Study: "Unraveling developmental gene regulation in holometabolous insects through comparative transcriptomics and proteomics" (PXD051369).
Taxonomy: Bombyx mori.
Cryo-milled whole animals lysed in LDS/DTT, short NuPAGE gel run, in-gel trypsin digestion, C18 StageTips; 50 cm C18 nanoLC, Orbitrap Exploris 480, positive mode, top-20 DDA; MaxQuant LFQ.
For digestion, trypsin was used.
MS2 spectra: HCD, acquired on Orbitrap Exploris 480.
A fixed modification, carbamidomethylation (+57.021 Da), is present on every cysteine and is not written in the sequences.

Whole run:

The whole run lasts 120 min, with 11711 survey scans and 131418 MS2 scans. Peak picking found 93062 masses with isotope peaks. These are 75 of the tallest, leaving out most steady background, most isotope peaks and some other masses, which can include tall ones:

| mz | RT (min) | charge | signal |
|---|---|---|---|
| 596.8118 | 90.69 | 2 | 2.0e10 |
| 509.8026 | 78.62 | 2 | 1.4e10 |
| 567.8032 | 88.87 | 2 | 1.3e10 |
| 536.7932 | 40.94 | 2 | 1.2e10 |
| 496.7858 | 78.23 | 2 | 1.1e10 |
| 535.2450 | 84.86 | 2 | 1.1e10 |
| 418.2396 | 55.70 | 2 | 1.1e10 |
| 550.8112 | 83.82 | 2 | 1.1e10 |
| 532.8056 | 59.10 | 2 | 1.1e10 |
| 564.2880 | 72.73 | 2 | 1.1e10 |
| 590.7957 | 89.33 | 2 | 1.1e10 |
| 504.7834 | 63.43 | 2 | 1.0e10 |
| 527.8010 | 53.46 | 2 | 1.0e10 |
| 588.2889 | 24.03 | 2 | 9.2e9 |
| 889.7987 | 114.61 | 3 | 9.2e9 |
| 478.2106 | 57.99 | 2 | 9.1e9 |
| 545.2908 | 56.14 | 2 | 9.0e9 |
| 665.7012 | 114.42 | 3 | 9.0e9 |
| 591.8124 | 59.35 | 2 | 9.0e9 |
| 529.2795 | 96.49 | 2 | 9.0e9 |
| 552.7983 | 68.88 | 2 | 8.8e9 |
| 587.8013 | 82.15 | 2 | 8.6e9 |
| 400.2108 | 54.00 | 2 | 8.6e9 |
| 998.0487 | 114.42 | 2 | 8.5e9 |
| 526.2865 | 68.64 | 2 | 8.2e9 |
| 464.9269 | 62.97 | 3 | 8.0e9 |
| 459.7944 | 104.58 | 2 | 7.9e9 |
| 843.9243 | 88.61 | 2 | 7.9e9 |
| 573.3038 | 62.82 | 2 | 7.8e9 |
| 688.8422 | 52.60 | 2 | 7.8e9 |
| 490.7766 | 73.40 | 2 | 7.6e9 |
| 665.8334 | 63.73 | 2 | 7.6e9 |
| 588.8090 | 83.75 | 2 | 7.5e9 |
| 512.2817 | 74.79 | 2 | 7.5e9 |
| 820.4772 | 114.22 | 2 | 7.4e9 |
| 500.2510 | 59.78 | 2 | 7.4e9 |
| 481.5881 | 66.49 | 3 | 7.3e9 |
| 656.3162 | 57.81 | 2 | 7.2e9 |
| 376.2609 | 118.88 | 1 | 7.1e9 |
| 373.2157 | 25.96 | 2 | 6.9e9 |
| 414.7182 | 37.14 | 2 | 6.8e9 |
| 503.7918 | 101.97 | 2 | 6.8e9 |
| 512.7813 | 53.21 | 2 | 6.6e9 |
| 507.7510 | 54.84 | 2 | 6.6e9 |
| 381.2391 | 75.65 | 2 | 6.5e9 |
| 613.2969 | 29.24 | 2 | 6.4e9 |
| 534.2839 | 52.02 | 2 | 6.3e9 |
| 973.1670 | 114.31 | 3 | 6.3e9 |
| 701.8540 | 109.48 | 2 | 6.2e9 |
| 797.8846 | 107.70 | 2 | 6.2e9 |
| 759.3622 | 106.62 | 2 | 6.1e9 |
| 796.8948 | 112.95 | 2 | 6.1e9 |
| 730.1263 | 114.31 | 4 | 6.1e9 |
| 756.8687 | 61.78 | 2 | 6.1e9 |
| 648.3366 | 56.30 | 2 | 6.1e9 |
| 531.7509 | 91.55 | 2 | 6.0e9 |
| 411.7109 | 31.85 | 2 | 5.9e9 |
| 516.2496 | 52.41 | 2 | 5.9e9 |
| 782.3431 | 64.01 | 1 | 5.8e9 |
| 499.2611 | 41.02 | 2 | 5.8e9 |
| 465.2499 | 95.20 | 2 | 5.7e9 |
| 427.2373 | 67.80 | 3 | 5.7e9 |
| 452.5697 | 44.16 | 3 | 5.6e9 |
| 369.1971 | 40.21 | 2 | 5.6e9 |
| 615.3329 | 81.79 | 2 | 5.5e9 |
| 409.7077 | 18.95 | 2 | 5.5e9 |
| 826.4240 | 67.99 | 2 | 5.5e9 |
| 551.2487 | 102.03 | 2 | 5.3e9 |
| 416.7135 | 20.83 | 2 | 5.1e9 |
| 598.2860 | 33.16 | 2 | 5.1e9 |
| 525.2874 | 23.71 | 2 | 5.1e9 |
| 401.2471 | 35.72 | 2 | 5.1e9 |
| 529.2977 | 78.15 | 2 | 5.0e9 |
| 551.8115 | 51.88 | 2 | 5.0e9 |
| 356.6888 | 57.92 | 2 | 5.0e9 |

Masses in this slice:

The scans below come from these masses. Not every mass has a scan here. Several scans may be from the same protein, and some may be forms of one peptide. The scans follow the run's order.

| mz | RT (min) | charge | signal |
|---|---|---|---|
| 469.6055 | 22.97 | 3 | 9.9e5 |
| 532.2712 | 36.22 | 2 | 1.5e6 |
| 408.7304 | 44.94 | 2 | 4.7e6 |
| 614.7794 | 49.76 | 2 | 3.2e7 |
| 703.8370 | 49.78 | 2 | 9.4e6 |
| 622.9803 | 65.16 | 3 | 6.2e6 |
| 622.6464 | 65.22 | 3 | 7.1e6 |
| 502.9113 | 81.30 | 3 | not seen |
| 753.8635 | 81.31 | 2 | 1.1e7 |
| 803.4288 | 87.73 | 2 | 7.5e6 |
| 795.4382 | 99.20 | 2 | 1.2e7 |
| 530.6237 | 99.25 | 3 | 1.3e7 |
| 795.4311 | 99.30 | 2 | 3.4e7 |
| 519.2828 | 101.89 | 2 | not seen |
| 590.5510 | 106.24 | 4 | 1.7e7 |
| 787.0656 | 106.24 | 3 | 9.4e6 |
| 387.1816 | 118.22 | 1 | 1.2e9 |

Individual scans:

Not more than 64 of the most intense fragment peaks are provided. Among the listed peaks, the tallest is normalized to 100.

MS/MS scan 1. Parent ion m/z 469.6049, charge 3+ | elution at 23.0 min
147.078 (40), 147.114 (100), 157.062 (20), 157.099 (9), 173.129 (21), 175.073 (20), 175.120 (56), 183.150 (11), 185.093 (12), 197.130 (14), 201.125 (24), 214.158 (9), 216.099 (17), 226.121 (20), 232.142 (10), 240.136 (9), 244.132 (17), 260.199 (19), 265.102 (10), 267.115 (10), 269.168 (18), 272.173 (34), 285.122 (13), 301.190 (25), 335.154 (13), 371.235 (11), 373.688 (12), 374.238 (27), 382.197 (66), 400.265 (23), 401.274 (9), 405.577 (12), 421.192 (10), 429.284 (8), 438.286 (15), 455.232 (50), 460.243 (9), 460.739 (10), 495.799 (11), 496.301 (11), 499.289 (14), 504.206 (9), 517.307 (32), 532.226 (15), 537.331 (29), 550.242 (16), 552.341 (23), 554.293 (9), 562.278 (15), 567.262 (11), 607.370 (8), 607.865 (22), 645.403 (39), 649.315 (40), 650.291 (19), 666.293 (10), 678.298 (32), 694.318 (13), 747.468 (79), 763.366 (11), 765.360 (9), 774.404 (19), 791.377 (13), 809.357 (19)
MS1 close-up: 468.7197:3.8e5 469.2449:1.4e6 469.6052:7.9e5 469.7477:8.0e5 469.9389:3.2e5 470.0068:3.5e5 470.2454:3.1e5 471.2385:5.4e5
Annotated peaks:
175.120: y1
272.173: y2
400.265: y3
537.331: y4
269.168: y4++
747.468: y6
374.238: y6++
438.286: y7++
495.799: y8++
552.341: y9++
175.073: b2
607.370: y10-H2O++
157.062: b2-H2O
285.122: b3-H2O
147.078: a2
496.301: y8++ M+1
Top candidate: SSQLDKPIHKPR as its M+1 isotope (0.99)

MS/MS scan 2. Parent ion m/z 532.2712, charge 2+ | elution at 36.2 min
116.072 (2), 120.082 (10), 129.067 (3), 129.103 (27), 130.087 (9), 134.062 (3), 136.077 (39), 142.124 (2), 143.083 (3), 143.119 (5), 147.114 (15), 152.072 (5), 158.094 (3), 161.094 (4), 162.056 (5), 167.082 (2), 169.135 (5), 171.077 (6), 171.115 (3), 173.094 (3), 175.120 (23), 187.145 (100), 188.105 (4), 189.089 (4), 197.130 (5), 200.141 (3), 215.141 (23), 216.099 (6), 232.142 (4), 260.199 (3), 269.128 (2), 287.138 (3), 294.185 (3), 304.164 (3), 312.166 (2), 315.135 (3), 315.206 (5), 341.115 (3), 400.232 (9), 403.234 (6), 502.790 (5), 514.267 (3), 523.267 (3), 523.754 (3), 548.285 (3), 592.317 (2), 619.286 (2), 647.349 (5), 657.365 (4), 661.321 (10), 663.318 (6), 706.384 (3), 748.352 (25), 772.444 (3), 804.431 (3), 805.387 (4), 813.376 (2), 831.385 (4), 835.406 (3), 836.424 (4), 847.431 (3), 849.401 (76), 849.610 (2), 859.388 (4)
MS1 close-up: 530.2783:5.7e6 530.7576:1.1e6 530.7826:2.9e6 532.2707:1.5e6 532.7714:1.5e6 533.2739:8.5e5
Annotated peaks:
175.120: y1
304.164: y2
403.234: y3
661.321: y5
748.352: y6
849.401: y7
215.141: b2
158.094: y1-NH3
287.138: y2-NH3
514.267: y4-H2O
831.385: y7-H2O
197.130: b2-H2O
187.145: a2
523.267: parent-H2O++
523.754: parent-NH3++
161.094: int(TS-CO)
171.077: int(TS-H2O)
189.089: int(TS)
Top candidate: TLTSEEVER (0.99)

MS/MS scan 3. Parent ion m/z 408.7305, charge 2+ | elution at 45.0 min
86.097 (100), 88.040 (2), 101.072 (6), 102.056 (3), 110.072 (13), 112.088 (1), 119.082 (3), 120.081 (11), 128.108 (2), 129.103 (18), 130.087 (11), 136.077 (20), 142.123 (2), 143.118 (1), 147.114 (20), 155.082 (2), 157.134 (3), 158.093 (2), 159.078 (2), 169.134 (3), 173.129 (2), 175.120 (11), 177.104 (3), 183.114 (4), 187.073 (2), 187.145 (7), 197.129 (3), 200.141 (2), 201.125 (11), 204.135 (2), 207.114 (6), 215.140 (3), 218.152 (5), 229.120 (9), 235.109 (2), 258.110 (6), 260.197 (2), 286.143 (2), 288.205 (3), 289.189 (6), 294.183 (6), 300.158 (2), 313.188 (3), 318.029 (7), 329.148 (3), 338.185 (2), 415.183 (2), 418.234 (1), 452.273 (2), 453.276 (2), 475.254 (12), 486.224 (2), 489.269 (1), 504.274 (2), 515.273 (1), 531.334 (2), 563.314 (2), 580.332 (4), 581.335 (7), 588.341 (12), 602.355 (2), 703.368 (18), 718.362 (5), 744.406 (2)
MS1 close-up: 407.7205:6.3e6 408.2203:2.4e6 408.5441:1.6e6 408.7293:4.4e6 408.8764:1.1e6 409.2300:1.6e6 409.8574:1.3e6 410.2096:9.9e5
Annotated peaks:
147.114: y1
218.152: y2
289.189: y3
418.234: y4
475.254: y5
588.341: y6
703.368: y7
229.120: b2
129.103: y1-H2O
130.087: y1-NH3
200.141: y2-H2O
201.125: a2
159.078: int(GE-CO)
187.073: int(GE)
258.110: int(GEA)
286.143: int(DIG)
300.158: int(IGE)
329.148: int(GEAA)
415.183: int(DIGE)
86.097: immonium L/I
88.040: immonium D
102.056: immonium E
Top candidate: IDIGEAAK (0.99)

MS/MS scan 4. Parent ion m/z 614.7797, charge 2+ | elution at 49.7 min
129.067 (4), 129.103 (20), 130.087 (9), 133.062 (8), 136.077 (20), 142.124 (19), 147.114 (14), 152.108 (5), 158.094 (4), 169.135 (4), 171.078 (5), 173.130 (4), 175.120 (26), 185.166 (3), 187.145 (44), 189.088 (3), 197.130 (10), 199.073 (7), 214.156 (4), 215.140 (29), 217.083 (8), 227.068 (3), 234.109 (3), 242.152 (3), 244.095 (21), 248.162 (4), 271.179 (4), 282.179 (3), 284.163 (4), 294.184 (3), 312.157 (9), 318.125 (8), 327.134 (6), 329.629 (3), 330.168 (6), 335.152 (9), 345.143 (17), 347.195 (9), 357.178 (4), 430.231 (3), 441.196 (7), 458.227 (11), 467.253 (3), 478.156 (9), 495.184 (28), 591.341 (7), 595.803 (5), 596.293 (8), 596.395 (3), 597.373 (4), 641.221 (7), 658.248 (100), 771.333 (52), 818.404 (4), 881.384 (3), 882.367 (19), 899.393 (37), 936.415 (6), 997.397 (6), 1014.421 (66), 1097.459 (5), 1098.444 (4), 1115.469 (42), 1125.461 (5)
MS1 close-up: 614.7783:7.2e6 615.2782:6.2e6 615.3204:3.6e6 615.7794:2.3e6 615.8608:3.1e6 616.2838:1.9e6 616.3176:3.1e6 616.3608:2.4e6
Annotated peaks:
175.120: y1
335.152: y2
495.184: y3
658.248: y4
329.629: y4++
771.333: y5
899.393: y6
1014.421: y7
1115.469: y8
215.140: b2
330.168: b3
458.227: b4
158.094: y1-NH3
318.125: y2-NH3
478.156: y3-NH3
641.221: y4-NH3
882.367: y6-NH3
997.397: y7-NH3
1097.459: y8-H2O
1098.444: y8-NH3
197.130: b2-H2O
312.157: b3-H2O
187.145: a2
430.231: a4
189.088: int(TD-CO)
199.073: int(TD-H2O)
214.156: int(QI-CO)
217.083: int(TD)
242.152: int(QI)
244.095: int(DQ)
327.134: int(TDQ-H2O)
345.143: int(TDQ)
357.178: int(DQI)
136.077: immonium Y
Top candidate: ITDQIYCCR (0.99)

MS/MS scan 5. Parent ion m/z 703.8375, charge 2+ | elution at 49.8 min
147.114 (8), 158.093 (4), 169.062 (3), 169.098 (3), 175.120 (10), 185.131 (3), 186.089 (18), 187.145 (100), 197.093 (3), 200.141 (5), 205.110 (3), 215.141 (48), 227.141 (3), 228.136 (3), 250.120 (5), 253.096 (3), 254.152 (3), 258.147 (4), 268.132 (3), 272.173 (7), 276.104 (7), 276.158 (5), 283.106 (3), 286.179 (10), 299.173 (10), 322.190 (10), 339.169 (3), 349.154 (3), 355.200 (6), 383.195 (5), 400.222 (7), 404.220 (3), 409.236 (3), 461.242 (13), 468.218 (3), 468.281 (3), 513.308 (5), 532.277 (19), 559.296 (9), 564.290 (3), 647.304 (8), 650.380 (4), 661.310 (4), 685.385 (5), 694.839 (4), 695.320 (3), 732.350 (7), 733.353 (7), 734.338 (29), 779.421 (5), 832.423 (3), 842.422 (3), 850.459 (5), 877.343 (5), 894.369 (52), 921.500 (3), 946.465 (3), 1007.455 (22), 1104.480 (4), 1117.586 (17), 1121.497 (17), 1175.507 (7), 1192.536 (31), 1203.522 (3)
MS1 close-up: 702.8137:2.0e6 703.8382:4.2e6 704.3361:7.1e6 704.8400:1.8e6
Annotated peaks:
147.114: y1
276.158: y2
404.220: y3
461.242: y4
532.277: y5
647.304: y6
734.338: y7
894.369: y8
1007.455: y9
1121.497: y10
1192.536: y11
215.141: b2
286.179: b3
400.222: b4
513.308: b5
258.147: y2-H2O
877.343: y8-NH3
1104.480: y10-NH3
1175.507: y11-NH3
383.195: b4-NH3
187.145: a2
694.839: parent-H2O++
695.320: parent-NH3++
158.093: int(AN-CO)
185.131: int(LA)
186.089: int(AN)
200.141: int(NL-CO)
228.136: int(NL)
299.173: int(LAN)
Top candidate: TLANLCSDAGQEK (0.99)

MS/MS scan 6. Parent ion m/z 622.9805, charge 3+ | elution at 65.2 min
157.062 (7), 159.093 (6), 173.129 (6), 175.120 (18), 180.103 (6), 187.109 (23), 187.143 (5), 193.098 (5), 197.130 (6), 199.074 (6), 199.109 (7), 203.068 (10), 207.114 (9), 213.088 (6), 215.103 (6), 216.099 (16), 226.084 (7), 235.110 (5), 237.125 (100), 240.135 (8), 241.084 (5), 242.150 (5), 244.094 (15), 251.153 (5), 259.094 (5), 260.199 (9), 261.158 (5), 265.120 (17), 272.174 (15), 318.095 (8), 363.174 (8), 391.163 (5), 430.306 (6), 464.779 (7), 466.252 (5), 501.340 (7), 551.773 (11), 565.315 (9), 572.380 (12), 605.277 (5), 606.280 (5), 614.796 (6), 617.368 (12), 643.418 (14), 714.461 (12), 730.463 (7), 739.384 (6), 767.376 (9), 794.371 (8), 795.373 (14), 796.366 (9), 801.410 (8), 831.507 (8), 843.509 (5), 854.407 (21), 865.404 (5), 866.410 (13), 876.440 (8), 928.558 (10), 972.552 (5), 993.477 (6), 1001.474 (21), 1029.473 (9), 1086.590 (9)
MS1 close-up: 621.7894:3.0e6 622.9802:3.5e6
Annotated peaks:
260.199: y2
187.143: y3++
430.306: y4
501.340: y5
572.380: y6
643.418: y7
714.461: y8
843.509: y9
972.552: y10
1086.590: y11
801.410: y15++
265.120: b2
237.125: a2
242.150: int(AGL)
Top candidate: TYEEEKNEEAAAAGLIK as its M+1 isotope (0.99)

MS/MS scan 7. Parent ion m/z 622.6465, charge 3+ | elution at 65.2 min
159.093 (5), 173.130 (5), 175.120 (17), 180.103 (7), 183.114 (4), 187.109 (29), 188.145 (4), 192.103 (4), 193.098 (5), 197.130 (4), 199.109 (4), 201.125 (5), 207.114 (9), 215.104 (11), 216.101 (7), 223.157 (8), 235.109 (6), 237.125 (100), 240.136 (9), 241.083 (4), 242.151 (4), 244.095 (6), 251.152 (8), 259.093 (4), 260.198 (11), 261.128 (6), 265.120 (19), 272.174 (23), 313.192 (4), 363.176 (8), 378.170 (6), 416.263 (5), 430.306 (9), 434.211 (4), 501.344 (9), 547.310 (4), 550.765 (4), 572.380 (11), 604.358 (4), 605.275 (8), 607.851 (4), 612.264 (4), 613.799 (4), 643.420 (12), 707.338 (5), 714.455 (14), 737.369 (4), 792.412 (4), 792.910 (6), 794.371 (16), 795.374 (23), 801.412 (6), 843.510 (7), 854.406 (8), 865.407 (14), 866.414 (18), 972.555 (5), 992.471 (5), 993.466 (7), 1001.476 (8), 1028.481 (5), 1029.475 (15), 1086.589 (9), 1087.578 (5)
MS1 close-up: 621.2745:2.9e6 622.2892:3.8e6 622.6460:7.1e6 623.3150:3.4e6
Annotated peaks:
260.198: y2
430.306: y4
501.344: y5
572.380: y6
643.420: y7
714.455: y8
843.510: y9
972.555: y10
1086.589: y11
607.851: y12++
801.412: y15++
265.120: b2
612.264: b10++
792.412: y15-H2O++
792.910: y15-NH3++
237.125: a2
242.151: int(AGL)
313.192: int(AAGL)
Top candidate: TYEEEKNEEAAAAGLIK (0.99)

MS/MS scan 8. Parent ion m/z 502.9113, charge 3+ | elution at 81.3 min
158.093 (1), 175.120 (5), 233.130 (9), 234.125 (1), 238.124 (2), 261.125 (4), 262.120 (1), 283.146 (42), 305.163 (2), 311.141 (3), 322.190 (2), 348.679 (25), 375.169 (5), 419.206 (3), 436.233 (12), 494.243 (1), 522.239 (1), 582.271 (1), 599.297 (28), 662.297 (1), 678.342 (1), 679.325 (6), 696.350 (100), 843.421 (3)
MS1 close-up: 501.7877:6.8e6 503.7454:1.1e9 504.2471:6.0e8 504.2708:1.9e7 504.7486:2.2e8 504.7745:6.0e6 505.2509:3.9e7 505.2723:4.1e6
Annotated peaks:
175.120: y1
158.093: y1-NH3
Top candidate: RGEDWSWLSASGR (0.60)

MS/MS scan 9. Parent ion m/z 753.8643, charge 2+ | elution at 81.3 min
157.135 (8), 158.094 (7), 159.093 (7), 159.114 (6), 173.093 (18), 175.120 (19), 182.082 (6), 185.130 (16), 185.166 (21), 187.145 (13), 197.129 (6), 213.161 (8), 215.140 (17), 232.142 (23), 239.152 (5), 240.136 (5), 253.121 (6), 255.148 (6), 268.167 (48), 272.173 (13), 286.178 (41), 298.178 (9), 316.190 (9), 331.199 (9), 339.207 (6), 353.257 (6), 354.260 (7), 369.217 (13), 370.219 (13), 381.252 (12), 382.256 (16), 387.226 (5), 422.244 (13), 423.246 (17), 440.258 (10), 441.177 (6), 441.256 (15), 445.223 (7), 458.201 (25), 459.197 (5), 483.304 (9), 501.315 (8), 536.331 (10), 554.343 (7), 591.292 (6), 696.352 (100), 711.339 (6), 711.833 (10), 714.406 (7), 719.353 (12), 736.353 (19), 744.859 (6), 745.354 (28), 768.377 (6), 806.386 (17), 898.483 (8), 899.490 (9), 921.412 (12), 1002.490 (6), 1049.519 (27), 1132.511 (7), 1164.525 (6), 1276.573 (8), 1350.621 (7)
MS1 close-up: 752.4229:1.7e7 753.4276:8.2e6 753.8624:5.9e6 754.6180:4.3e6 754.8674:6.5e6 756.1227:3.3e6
Annotated peaks:
175.120: y1
232.142: y2
1049.519: y9
1164.525: y10
1350.621: y12
458.201: b4
459.197: b7++
158.094: y1-NH3
1276.573: y11-NH3
441.177: b4-NH3
744.859: parent-H2O++
745.354: parent-NH3++
159.093: immonium W
Top candidate: RGEDWSWLSASGR (0.99)

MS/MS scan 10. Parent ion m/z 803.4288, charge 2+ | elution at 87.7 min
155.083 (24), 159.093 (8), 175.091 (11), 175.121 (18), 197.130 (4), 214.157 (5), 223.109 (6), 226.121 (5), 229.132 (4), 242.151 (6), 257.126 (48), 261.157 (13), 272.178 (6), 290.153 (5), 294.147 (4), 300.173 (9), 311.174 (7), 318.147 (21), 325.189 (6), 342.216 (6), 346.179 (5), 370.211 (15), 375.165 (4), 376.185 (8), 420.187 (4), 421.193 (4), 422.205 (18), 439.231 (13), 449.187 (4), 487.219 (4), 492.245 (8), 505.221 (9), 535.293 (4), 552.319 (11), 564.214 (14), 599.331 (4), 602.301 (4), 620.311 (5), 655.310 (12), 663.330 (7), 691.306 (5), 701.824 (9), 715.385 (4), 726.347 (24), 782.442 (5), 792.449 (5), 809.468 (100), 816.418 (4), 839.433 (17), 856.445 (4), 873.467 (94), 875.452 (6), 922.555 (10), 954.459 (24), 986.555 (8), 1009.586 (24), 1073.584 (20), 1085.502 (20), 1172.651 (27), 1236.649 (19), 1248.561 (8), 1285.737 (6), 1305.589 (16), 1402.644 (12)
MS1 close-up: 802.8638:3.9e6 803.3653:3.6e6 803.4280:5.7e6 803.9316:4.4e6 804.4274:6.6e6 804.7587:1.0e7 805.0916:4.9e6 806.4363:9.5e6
Annotated peaks:
175.121: y1
663.330: y6
873.467: y8
986.555: y9
1073.584: y10
1236.649: y11
257.126: b3
370.211: b4
620.311: b6
599.331: y6-CH4SO
809.468: y8-CH4SO
856.445: y8-NH3
922.555: y9-CH4SO
1009.586: y10-CH4SO
1172.651: y11-CH4SO
1285.737: y12-CH4SO
602.301: b6-H2O
715.385: b7-H2O
229.132: a3
342.216: a4
325.189: int(PIGG)
Top candidate: GAQIYSIPIGGM[Oxidation]VQR (0.99)
Another precursor seems to contribute: AMPGYMDIAYTSER (2+), giving y4 492.245, y5 655.310, y6 726.347, y7 839.433, y8 954.459, y9 1085.502, y10 1248.561, y11 1305.589, y12 1402.644

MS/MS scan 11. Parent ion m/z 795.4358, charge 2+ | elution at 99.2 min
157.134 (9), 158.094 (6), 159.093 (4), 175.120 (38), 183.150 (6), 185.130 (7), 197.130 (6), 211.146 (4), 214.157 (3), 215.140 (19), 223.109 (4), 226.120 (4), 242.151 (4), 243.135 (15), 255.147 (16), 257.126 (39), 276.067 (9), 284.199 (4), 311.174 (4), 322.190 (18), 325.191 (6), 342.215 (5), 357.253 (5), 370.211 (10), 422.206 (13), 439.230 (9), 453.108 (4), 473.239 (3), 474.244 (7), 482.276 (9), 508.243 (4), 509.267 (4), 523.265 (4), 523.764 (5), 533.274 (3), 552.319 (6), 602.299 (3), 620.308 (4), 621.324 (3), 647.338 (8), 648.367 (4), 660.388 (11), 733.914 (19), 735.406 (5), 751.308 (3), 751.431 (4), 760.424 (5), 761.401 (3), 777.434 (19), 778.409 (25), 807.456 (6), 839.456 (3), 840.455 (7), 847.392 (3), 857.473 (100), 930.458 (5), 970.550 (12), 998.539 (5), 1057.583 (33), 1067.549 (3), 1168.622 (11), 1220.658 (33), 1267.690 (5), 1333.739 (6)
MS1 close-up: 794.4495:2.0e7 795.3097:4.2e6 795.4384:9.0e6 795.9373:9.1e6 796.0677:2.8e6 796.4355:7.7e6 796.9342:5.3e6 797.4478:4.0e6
Compared with scan 10, the neutral mass is about 15.99 Da lighter. Recurring here: that scan's b3, b4, b6 and y1. Shifted by that mass: scan 10's y6 to 647.338, y8 to 857.473, y9 to 970.550, y11 to 1220.658.
Annotated peaks:
175.120: y1
647.338: y6
760.424: y7
857.473: y8
970.550: y9
1220.658: y11
1333.739: y12
257.126: b3
370.211: b4
533.274: b5
620.308: b6
1057.583: b11
158.094: y1-NH3
840.455: y8-NH3
602.299: b6-H2O
342.215: a4
183.150: int(IP-CO)
211.146: int(IP)
214.157: int(QI-CO)
242.151: int(QI)
325.191: int(PIGG)
Top candidate: GAQIYSIPIGGMVQR (0.90)

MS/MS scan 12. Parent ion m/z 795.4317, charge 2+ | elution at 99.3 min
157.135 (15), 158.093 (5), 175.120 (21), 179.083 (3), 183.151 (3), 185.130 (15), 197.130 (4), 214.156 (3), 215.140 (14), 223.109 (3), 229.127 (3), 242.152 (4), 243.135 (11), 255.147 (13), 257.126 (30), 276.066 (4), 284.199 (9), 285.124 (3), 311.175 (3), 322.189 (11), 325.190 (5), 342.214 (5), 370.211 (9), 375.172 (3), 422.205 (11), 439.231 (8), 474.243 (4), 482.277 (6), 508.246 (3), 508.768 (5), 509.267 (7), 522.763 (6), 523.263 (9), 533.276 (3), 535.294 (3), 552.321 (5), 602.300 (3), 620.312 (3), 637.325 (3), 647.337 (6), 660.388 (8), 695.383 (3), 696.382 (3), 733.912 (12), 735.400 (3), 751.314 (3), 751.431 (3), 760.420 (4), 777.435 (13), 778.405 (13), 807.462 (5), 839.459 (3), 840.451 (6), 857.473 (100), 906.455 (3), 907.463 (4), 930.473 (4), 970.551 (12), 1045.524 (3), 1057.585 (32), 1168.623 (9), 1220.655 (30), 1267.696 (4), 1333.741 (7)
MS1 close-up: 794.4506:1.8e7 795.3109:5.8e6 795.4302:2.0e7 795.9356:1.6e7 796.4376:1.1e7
The same precursor as scan 11 and at about the same time. Recurring here: scan 11's b11, y1, y6, y7, y8, y9, y11 and y12.
Annotated peaks:
175.120: y1
647.337: y6
760.420: y7
857.473: y8
970.551: y9
1220.655: y11
1333.741: y12
257.126: b3
370.211: b4
533.276: b5
620.312: b6
1057.585: b11
158.093: y1-NH3
840.451: y8-NH3
602.300: b6-H2O
342.214: a4
214.156: int(QI-CO)
242.152: int(QI)
325.190: int(PIGG)
Top candidate: GAQIYSIPIGGMVQR (0.99)

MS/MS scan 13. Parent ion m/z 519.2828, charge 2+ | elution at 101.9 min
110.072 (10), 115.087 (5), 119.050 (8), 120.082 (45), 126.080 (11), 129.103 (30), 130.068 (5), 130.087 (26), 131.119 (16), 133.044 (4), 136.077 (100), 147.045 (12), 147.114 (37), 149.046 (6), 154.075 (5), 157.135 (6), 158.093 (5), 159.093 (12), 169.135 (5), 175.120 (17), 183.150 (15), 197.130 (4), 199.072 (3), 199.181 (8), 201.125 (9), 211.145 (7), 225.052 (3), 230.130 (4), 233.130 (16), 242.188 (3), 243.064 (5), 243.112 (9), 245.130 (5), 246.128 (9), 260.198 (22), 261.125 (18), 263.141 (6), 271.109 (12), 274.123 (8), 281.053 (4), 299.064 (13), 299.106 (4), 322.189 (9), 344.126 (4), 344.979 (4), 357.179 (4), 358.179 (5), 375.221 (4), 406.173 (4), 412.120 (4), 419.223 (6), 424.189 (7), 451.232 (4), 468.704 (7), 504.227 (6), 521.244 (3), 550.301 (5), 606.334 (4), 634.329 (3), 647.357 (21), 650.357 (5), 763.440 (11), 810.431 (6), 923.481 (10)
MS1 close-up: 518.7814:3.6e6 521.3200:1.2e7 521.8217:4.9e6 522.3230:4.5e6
Annotated peaks:
147.114: y1
260.198: y2
650.357: y5
763.440: y6
274.123: b2
129.103: y1-H2O
130.087: y1-NH3
242.188: y2-H2O
246.128: a2
357.179: int(LEN)
120.082: immonium F
133.044: immonium C(cam)
Top candidate: LCLENFLK as its M+1 isotope (0.98)

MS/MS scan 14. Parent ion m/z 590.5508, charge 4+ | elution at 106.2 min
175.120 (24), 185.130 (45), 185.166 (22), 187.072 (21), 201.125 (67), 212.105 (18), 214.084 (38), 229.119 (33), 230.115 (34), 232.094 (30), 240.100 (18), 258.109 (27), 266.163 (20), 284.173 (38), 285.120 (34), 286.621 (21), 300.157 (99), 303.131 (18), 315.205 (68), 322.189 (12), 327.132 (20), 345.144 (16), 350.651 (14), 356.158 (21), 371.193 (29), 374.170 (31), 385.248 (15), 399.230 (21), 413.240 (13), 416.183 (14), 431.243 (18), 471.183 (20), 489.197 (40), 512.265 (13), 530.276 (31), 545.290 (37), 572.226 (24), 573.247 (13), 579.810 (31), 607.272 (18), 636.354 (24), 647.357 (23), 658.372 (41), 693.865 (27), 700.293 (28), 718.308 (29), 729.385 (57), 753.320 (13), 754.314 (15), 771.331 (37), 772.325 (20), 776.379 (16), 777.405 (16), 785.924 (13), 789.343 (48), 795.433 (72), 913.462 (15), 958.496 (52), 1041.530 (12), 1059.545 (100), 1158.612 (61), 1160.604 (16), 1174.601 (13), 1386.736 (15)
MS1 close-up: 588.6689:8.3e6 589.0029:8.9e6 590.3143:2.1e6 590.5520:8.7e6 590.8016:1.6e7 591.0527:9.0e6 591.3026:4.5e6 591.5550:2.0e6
Annotated peaks:
284.173: y2
431.243: y3
545.290: y4
658.372: y5
795.433: y6
958.496: y7
1059.545: y8
530.276: y8++
1158.612: y9
579.810: y9++
636.354: y10++
1386.736: y11
693.865: y11++
729.385: y12++
785.924: y13++
232.094: b3
303.131: b4
374.170: b5
489.197: b6
718.308: b8
789.343: b9
266.163: y2-H2O
1041.530: y8-H2O
214.084: b3-H2O
285.120: b4-H2O
356.158: b5-H2O
471.183: b6-H2O
700.293: b8-H2O
771.331: b9-H2O
772.325: b9-NH3
185.130: int(AI)
187.072: int(AD)
201.125: int(VT)
212.105: int(TQ-H2O)
229.119: int(DI)
230.115: int(TQ)
258.109: int(AAD)
300.157: int(IAD)
327.132: int(DTQ-H2O)
345.144: int(DTQ)
371.193: int(AIAD)
413.240: int(IADI)
416.183: int(ADTQ)
512.265: int(HLNF)
Top candidate: SGSAADTQAIADIVTYHLNFHK (0.99)

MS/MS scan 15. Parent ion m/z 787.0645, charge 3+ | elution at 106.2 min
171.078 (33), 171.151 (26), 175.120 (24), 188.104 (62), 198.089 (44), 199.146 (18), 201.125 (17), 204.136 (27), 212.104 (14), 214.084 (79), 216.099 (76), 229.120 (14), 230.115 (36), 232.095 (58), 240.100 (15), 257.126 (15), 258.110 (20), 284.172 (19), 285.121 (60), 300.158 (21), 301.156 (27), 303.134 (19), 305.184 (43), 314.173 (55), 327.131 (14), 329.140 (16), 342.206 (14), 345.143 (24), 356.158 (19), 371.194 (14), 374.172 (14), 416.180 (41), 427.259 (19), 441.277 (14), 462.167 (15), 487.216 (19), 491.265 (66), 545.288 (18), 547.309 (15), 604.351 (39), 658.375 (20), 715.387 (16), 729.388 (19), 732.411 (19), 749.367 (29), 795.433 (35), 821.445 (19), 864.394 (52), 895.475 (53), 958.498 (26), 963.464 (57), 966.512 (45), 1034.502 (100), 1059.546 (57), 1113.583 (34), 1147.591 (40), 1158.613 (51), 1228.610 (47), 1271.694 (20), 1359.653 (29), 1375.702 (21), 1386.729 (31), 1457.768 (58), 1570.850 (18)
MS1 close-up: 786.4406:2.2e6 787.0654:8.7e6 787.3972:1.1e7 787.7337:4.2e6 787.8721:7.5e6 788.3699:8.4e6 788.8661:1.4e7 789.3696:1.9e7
The same neutral mass as scan 14, in a different charge state and at about the same time. Recurring here: scan 14's y4, y5, y6, y7, y8, y9, y11 and y12++.
Annotated peaks:
284.172: y2
545.288: y4
658.375: y5
795.433: y6
958.498: y7
1059.546: y8
1158.613: y9
1271.694: y10
1386.729: y11
1457.768: y12
729.388: y12++
1570.850: y13
821.445: y14++
232.095: b3
303.134: b4
374.172: b5
214.084: b3-H2O
285.121: b4-H2O
356.158: b5-H2O
198.089: int(GSA-H2O)
212.104: int(SAA-H2O)
216.099: int(GSA)
230.115: int(SAA)
258.110: int(AAD)
300.158: int(IAD)
301.156: int(TQA)
327.131: int(DTQ-H2O)
345.143: int(DTQ)
371.194: int(AIAD)
416.180: int(ADTQ)
Top candidate: SGSAADTQAIADIVTYHLNFHK (0.99)
Another precursor seems to contribute: VVDLLAVDSDIVCR (2+), giving y1 175.120, b2 199.146, b3 314.173, b4 427.259, y4 547.309, y6 749.367, y7 864.394, y8 963.464, y9 1034.502, y10 1147.591, y12 1375.702

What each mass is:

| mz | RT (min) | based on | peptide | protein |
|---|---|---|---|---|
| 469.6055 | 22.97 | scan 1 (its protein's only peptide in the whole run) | SSQLDKPIHKPR as its M+1 isotope | O-acyltransferase (A0A8R2ANF3) (rests on one peptide) |
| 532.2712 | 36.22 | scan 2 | TLTSEEVER | PIPK domain-containing protein (A0A8R2R8L8) |
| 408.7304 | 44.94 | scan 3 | IDIGEAAK | PIPK domain-containing protein (A0A8R2R8L8) |
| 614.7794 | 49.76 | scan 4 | ITDQIYCCR | proteasome endopeptidase complex (A0A8R2AJY8) |
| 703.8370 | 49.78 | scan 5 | TLANLCSDAGQEK | IGFLP |
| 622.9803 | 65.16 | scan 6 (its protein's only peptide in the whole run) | TYEEEKNEEAAAAGLIK as its M+1 isotope | O-acyltransferase (A0A8R2ANF3) (rests on one peptide) |
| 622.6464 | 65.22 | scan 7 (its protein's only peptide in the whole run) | TYEEEKNEEAAAAGLIK | O-acyltransferase (A0A8R2ANF3) (rests on one peptide) |
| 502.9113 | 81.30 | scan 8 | RGEDWSWLSASGR (uncertain) | IGFLP, if the peptide is right |
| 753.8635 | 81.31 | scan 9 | RGEDWSWLSASGR | IGFLP |
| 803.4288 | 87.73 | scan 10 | GAQIYSIPIGGM[Oxidation]VQR | proteasome endopeptidase complex (A0A8R2AJY8) |
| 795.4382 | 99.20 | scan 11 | GAQIYSIPIGGMVQR | proteasome endopeptidase complex (A0A8R2AJY8) |
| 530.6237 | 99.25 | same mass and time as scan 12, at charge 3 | GAQIYSIPIGGMVQR | proteasome endopeptidase complex (A0A8R2AJY8) |
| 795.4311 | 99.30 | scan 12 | GAQIYSIPIGGMVQR | proteasome endopeptidase complex (A0A8R2AJY8) |
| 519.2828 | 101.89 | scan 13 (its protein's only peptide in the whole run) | LCLENFLK as its M+1 isotope | O-acyltransferase (A0A8R2ANF3) (rests on one peptide) |
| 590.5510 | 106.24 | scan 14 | SGSAADTQAIADIVTYHLNFHK | proteasome endopeptidase complex (A0A8R2AJY8) |
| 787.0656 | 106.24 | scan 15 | SGSAADTQAIADIVTYHLNFHK | proteasome endopeptidase complex (A0A8R2AJY8) |
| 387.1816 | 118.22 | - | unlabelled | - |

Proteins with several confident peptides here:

- Scans 1, 6, 7 and 13: 3 peptides of O-acyltransferase (A0A8R2ANF3). These scans cover residues 33-44, 75-82 and 229-245 of its 490 residues.
- Scans 2 and 3: 2 peptides of PIPK domain-containing protein (A0A8R2R8L8). These scans cover residues 197-205 and 296-303 of its 471 residues.
- Scans 4, 10, 11, 12, 14 and 15: 3 peptides of proteasome endopeptidase complex (101745852, A0A8R2AJY8). These scans cover residues 62-92 and 133-147 of its 225 residues.
- Scans 5 and 9: 2 peptides of IGF-like peptide (IGFLP, B9A0V1). These scans cover residues 35-60 of its 88 residues. Scan 8 may belong here too.